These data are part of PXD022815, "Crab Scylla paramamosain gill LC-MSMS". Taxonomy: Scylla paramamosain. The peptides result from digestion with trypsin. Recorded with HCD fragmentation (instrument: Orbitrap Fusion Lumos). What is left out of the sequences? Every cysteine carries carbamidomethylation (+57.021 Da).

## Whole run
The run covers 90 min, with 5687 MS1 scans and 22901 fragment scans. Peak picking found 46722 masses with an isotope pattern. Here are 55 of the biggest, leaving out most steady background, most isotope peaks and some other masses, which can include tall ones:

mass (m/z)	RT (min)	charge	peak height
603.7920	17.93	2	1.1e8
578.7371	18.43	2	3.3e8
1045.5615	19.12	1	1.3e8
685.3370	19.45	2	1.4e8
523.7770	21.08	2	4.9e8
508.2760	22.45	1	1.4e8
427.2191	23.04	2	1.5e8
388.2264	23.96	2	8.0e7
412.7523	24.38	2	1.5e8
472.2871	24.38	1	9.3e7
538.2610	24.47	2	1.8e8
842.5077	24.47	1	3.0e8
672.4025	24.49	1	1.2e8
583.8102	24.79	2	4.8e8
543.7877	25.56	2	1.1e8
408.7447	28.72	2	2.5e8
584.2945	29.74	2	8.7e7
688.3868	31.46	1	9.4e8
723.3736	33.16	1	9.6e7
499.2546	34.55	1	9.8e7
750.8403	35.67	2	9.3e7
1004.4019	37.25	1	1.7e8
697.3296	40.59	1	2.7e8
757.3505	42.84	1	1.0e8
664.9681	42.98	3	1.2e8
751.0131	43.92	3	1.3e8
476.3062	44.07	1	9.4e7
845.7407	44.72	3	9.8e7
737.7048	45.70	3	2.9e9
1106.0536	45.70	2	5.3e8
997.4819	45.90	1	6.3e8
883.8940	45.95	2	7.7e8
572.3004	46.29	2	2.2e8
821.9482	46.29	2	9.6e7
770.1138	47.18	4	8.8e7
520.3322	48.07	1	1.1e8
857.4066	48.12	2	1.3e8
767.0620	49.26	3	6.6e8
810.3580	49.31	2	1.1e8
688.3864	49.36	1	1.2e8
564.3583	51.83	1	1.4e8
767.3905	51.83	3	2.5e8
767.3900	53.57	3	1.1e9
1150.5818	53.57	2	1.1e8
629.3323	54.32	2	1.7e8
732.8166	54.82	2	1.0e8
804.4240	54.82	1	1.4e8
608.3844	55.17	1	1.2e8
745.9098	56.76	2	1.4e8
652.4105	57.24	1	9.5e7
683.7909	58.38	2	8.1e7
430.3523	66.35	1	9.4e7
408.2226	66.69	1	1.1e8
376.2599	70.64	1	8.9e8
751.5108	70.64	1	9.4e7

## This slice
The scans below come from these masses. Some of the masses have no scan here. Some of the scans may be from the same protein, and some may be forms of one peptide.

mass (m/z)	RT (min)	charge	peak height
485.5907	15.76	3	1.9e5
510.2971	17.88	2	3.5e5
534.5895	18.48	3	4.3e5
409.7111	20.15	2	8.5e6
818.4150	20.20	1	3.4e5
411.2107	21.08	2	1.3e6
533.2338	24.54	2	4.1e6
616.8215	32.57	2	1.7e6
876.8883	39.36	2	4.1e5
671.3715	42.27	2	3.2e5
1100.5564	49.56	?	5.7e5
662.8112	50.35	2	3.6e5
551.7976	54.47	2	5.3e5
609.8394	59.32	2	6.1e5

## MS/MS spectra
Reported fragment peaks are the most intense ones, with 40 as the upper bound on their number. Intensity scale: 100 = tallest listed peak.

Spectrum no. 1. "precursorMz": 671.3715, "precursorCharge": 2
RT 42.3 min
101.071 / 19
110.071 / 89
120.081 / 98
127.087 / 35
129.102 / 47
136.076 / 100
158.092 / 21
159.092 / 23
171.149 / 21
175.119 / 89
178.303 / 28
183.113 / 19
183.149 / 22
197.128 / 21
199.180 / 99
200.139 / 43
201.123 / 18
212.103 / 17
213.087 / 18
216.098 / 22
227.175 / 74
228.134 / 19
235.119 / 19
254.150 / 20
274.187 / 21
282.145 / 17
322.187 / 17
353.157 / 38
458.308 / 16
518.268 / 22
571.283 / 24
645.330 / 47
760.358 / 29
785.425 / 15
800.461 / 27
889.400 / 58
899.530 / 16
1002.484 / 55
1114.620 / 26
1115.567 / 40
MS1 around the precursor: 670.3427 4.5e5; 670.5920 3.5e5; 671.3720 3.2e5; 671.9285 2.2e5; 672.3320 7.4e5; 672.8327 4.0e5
Match: LLLLEDNQEVR
Estimated confidence: 99%
From: Venom dipeptidyl peptidase 4 (O3P69_001205, A0AAW0UPG6)
Assigned peaks: {"101.07": "immonium Q", "158.09": "y(1)-NH3", "175.12": "y(1)", "199.18": "a(2)", "227.18": "b(2)", "274.19": "y(2)", "645.33": "y(5)", "760.36": "y(6)", "889.40": "y(7)", "1002.48": "y(8)", "1115.57": "y(9)"}

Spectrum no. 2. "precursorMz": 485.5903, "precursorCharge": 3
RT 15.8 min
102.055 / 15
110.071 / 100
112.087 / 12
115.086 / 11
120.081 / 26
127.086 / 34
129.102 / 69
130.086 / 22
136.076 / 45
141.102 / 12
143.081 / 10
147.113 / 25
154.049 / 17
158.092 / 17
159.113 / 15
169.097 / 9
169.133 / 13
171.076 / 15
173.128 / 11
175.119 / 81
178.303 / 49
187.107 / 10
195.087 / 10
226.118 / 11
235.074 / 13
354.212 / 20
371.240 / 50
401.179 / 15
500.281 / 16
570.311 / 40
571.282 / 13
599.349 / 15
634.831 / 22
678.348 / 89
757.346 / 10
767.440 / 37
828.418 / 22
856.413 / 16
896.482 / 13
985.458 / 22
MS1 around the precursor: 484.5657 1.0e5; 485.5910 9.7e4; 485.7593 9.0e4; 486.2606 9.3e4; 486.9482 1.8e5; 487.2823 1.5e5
Match: VSESREPAVEPVR
Estimated confidence: 99%
From: Calponin-homology (CH) domain-containing protein (O3P69_019218, A0AAW0SWZ8)
Assigned peaks: {"102.06": "immonium E", "112.09": "immonium R-NH3", "158.09": "y(1)-NH3", "159.11": "a(2)", "169.10": "b(2)-H2O", "175.12": "y(1)", "187.11": "b(2)", "354.21": "y(3)-NH3", "371.24": "y(3)", "500.28": "y(4)", "570.31": "y(10)(2+)", "599.35": "y(5)", "634.83": "y(11)(2+)", "678.35": "y(12)(2+)", "767.44": "y(7)", "828.42": "a(8)", "856.41": "b(8)", "896.48": "y(8)"}

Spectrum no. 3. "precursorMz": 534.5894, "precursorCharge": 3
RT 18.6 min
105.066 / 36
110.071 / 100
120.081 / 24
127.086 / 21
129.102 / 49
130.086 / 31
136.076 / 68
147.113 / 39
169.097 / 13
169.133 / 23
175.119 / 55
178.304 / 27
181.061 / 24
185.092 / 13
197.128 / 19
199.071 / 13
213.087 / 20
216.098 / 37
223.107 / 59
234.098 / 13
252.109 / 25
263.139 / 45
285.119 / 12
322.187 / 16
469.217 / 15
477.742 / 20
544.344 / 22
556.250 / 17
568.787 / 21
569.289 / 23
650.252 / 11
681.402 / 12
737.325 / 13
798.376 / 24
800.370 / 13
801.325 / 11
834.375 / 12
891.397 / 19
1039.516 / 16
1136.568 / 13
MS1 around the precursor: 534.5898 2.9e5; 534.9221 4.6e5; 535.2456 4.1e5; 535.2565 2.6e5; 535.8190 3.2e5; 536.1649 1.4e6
Match: SQSYPDENHGLAGVK
Estimated confidence: 90%
From: Venom dipeptidyl peptidase 4 (O3P69_001205, A0AAW0UPG6)
Assigned peaks: {"110.07": "immonium H", "129.10": "y(1)-H2O", "130.09": "y(1)-NH3", "136.08": "immonium Y", "147.11": "y(1)", "199.07": "b(2)-NH3", "216.10": "b(2)", "285.12": "b(3)-H2O", "544.34": "y(6)", "568.79": "y(11)(2+)", "569.29": "y(11)(2+) M+1", "650.25": "internal PDENHG", "681.40": "y(7)", "1039.52": "y(10)", "1136.57": "y(11)"}

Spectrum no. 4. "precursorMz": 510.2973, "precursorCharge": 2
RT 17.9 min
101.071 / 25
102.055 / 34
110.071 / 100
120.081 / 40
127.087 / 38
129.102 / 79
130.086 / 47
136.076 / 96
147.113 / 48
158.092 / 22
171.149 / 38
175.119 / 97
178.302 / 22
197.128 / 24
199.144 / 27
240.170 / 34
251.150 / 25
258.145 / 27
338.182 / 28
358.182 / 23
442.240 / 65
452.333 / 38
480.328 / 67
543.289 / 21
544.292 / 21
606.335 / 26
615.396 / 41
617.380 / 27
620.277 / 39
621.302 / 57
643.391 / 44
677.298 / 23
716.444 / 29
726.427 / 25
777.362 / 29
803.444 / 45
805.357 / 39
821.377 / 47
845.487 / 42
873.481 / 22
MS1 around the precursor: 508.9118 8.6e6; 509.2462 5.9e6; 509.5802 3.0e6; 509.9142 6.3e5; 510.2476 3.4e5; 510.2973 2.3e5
Match: RLPIYTEK
Estimated confidence: 90%
From: Myosin heavy chain (O3P69_008208, A0AAW0T1N7)
Assigned peaks: {"102.06": "immonium E", "129.10": "y(1)-H2O", "130.09": "y(1)-NH3", "136.08": "immonium Y", "147.11": "y(1)", "258.15": "y(2)-H2O", "452.33": "a(4)", "480.33": "b(4)", "615.40": "a(5)", "643.39": "b(5)", "726.43": "b(6)-H2O", "845.49": "y(7)-H2O", "873.48": "b(7)"}

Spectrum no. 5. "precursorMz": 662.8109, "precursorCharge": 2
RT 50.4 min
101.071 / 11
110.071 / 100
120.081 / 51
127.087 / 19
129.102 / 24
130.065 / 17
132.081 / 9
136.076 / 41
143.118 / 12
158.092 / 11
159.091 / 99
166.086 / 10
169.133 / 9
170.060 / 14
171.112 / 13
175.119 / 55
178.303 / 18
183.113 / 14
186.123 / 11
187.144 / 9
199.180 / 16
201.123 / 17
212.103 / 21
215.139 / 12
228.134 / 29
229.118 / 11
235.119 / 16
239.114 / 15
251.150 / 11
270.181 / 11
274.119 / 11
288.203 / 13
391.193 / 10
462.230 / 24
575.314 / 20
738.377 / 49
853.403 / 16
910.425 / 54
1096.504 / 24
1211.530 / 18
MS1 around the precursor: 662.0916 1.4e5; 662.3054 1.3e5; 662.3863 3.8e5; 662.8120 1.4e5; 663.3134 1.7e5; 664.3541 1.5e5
Match: IDWGDYLASER
Estimated confidence: 99%
From: Venom dipeptidyl peptidase 4 (O3P69_001205, A0AAW0UPG6)
Assigned peaks: {"136.08": "immonium Y", "158.09": "y(1)-NH3", "159.09": "immonium W", "175.12": "y(1)", "201.12": "a(2)", "229.12": "b(2)", "391.19": "y(3)", "462.23": "y(4)", "575.31": "y(5)", "738.38": "y(6)", "853.40": "y(7)", "910.43": "y(8)", "1096.50": "y(9)", "1211.53": "y(10)"}

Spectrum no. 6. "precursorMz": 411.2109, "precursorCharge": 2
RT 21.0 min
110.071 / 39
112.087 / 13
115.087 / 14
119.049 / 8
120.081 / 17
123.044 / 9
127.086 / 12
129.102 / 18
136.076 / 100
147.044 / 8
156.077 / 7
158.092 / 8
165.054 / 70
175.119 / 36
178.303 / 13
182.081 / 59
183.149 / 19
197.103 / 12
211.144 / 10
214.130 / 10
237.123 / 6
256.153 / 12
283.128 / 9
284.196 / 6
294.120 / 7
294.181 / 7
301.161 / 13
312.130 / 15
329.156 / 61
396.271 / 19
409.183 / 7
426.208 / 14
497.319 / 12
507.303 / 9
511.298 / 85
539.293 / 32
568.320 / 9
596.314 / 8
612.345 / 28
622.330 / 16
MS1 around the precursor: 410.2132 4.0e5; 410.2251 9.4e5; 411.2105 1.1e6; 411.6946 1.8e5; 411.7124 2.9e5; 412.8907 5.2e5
Match: RPDGITY
Estimated confidence: 90%
From: Calponin-homology (CH) domain-containing protein (O3P69_019218, A0AAW0SWZ8)
Assigned peaks: {"112.09": "immonium R-NH3", "136.08": "immonium Y", "182.08": "y(1)", "283.13": "y(2)", "409.18": "b(4)-NH3", "426.21": "b(4)", "511.30": "a(5)", "539.29": "b(5)", "622.33": "b(6)-H2O"}

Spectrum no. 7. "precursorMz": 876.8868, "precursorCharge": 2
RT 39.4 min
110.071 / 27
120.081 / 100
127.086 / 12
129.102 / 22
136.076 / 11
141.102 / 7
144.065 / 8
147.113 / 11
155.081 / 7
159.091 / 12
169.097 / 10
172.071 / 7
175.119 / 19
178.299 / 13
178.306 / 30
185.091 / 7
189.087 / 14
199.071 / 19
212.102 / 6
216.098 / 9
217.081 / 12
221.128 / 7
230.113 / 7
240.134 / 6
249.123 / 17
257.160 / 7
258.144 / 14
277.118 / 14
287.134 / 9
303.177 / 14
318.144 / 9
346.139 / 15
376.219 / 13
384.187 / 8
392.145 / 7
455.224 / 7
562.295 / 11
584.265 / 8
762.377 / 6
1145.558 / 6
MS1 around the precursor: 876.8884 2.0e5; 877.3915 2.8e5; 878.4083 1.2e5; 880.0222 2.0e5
Match: DTFEDPASQAEWTQK
Estimated confidence: 90%
From: Myosin heavy chain (O3P69_008208, A0AAW0T1N7)
Assigned peaks: {"120.08": "immonium F", "129.10": "y(1)-H2O", "141.10": "internal PA-CO", "147.11": "y(1)", "159.09": "immonium W", "169.10": "internal PA", "189.09": "a(2)", "199.07": "b(2)-H2O", "212.10": "internal TQ-H2O", "216.10": "internal SQ", "217.08": "b(2)", "221.13": "internal TF-CO", "230.11": "internal TQ", "249.12": "internal TF", "257.16": "y(2)-H2O", "258.14": "y(2)-NH3", "277.12": "internal FE", "287.13": "internal ASQ", "346.14": "b(3)-H2O", "376.22": "y(3)", "384.19": "internal PASQ", "392.15": "internal FED", "455.22": "internal PASQA", "562.30": "y(4)", "584.27": "internal PASQAE", "762.38": "y(6)", "1145.56": "y(10)"}

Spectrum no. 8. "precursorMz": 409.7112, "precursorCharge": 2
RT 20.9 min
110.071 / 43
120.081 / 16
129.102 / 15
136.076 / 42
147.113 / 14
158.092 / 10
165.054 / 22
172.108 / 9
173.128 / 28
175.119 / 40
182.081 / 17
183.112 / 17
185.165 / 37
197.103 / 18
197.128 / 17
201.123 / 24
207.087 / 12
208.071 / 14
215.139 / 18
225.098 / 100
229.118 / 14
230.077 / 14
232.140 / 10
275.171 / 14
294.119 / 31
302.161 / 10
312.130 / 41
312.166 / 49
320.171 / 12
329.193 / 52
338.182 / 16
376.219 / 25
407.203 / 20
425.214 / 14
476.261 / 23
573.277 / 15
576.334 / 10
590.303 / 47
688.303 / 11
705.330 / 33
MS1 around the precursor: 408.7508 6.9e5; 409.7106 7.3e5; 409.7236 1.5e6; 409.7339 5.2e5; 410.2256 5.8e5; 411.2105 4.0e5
Match: LDNFPGR
Estimated confidence: 99%
From: Uncharacterized protein (O3P69_007563, A0AAW0UYQ3)
Assigned peaks: {"120.08": "immonium F", "158.09": "y(1)-NH3", "175.12": "y(1)", "201.12": "a(2)", "229.12": "b(2)", "232.14": "y(2)", "312.17": "y(3)-NH3", "329.19": "y(3)", "476.26": "y(4)", "573.28": "y(5)-NH3", "590.30": "y(5)", "688.30": "y(6)-NH3", "705.33": "y(6)"}

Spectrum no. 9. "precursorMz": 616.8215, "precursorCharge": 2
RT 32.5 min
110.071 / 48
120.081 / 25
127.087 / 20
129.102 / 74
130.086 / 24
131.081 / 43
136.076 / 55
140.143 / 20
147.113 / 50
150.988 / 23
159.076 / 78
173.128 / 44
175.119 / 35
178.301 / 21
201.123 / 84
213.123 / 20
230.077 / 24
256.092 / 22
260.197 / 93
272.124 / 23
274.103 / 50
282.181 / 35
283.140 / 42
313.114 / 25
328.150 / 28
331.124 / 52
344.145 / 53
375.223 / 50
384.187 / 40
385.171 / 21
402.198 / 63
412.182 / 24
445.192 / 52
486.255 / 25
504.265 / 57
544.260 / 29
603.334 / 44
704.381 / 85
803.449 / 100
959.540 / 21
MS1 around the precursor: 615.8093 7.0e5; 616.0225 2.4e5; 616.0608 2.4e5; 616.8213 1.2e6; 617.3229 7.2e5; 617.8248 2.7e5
Match: TGDGVVTVEDLK
Estimated confidence: 99%
From: EF-hand domain-containing protein (O3P69_014047, A0AAW0SU72)
Assigned peaks: {"129.10": "y(1)-H2O", "130.09": "y(1)-NH3", "131.08": "a(2)", "147.11": "y(1)", "159.08": "b(2)", "173.13": "internal VT-CO", "201.12": "internal VT", "230.08": "internal GDG", "256.09": "b(3)-H2O", "260.20": "y(2)", "272.12": "internal DGV", "274.10": "b(3)", "313.11": "b(4)-H2O", "331.12": "b(4)", "344.15": "internal VED", "375.22": "y(3)", "412.18": "b(5)-H2O", "445.19": "internal TVED", "486.26": "y(4)-H2O", "504.27": "y(4)", "603.33": "y(5)", "704.38": "y(6)", "803.45": "y(7)", "959.54": "y(9)"}

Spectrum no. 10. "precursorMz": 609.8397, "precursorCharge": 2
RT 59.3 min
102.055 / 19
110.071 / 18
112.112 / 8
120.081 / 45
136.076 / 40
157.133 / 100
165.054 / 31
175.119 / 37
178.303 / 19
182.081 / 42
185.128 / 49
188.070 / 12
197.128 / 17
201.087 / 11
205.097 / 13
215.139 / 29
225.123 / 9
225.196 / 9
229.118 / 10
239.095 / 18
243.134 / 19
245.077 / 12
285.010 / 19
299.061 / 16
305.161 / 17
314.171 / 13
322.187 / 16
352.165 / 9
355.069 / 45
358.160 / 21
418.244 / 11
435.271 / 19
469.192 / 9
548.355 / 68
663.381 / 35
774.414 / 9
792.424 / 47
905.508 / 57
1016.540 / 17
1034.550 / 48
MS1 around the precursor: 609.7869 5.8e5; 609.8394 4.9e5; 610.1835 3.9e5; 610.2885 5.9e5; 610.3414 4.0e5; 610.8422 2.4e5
Match: ALELEDILFR
Estimated confidence: 99%
From: Venom dipeptidyl peptidase 4 (O3P69_001205, A0AAW0UPG6)
Assigned peaks: {"102.06": "immonium E", "120.08": "immonium F", "157.13": "a(2)", "175.12": "y(1)", "185.13": "b(2)", "215.14": "internal LE-CO", "225.12": "internal LE-H2O", "229.12": "internal DI", "243.13": "internal LE", "245.08": "internal ED", "305.16": "y(2)-NH3", "314.17": "b(3)", "322.19": "y(2)", "358.16": "internal LED", "418.24": "y(3)-NH3", "435.27": "y(3)", "548.36": "y(4)", "663.38": "y(5)", "774.41": "y(6)-H2O", "792.42": "y(6)", "905.51": "y(7)", "1016.54": "y(8)-H2O", "1034.55": "y(8)"}

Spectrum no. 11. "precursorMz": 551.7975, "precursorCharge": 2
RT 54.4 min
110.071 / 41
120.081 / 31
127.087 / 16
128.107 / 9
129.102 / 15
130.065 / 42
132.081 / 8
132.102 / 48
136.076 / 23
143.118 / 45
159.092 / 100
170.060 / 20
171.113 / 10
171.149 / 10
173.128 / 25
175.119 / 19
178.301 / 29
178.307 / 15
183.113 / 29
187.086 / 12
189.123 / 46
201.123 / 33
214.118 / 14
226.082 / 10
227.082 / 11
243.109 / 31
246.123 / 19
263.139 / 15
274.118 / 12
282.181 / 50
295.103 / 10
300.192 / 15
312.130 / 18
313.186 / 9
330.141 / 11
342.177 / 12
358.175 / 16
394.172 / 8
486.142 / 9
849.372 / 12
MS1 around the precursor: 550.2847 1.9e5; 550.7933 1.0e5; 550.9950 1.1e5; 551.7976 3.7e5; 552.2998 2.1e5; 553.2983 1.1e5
Match: VTVVNQSWGL
Estimated confidence: 70%
From: EF-hand domain-containing protein (O3P69_014047, A0AAW0SU72), if the peptide is right
Assigned peaks: {"132.10": "y(1)", "159.09": "immonium W", "171.11": "y(2)-H2O", "173.13": "a(2)", "183.11": "b(2)-H2O", "189.12": "y(2)", "201.12": "b(2)", "282.18": "b(3)-H2O", "300.19": "b(3)", "312.13": "internal NQS-H2O", "313.19": "internal VVN", "330.14": "internal NQS", "342.18": "internal VNQ"}

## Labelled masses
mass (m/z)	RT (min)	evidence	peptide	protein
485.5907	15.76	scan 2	VSESREPAVEPVR	Calponin-homology (CH) domain-containing protein (A0AAW0SWZ8)
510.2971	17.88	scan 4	RLPIYTEK	Myosin heavy chain (A0AAW0T1N7)
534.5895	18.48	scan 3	SQSYPDENHGLAGVK	Venom dipeptidyl peptidase 4 (A0AAW0UPG6)
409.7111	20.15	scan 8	LDNFPGR	Uncharacterized protein (A0AAW0UYQ3)
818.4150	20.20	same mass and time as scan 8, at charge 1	LDNFPGR	Uncharacterized protein (A0AAW0UYQ3)
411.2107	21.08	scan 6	RPDGITY	Calponin-homology (CH) domain-containing protein (A0AAW0SWZ8)
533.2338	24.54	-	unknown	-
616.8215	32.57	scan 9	TGDGVVTVEDLK	EF-hand domain-containing protein (A0AAW0SU72)
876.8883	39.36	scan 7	DTFEDPASQAEWTQK	Myosin heavy chain (A0AAW0T1N7)
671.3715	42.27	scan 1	LLLLEDNQEVR	Venom dipeptidyl peptidase 4 (A0AAW0UPG6)
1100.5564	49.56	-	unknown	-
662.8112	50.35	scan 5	IDWGDYLASER	Venom dipeptidyl peptidase 4 (A0AAW0UPG6)
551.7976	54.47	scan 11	VTVVNQSWGL (uncertain)	EF-hand domain-containing protein (A0AAW0SU72), if the peptide is right
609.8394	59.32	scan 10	ALELEDILFR	Venom dipeptidyl peptidase 4 (A0AAW0UPG6)

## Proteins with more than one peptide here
- Scans 1, 3, 5 and 10: 4 peptides of Venom dipeptidyl peptidase 4 (O3P69_001205, A0AAW0UPG6). These scans cover residues 565-575, 638-648 and 801-825 of its 843 residues.
- Scans 2 and 6: 2 peptides of Calponin-homology (CH) domain-containing protein (O3P69_019218, A0AAW0SWZ8). These scans cover residues 513-519 and 2472-2484 of its 3357 residues.
- Scans 4 and 7: 2 peptides of Myosin heavy chain (O3P69_008208, A0AAW0T1N7). These scans cover residues 19-33 and 130-137 of its 280 residues.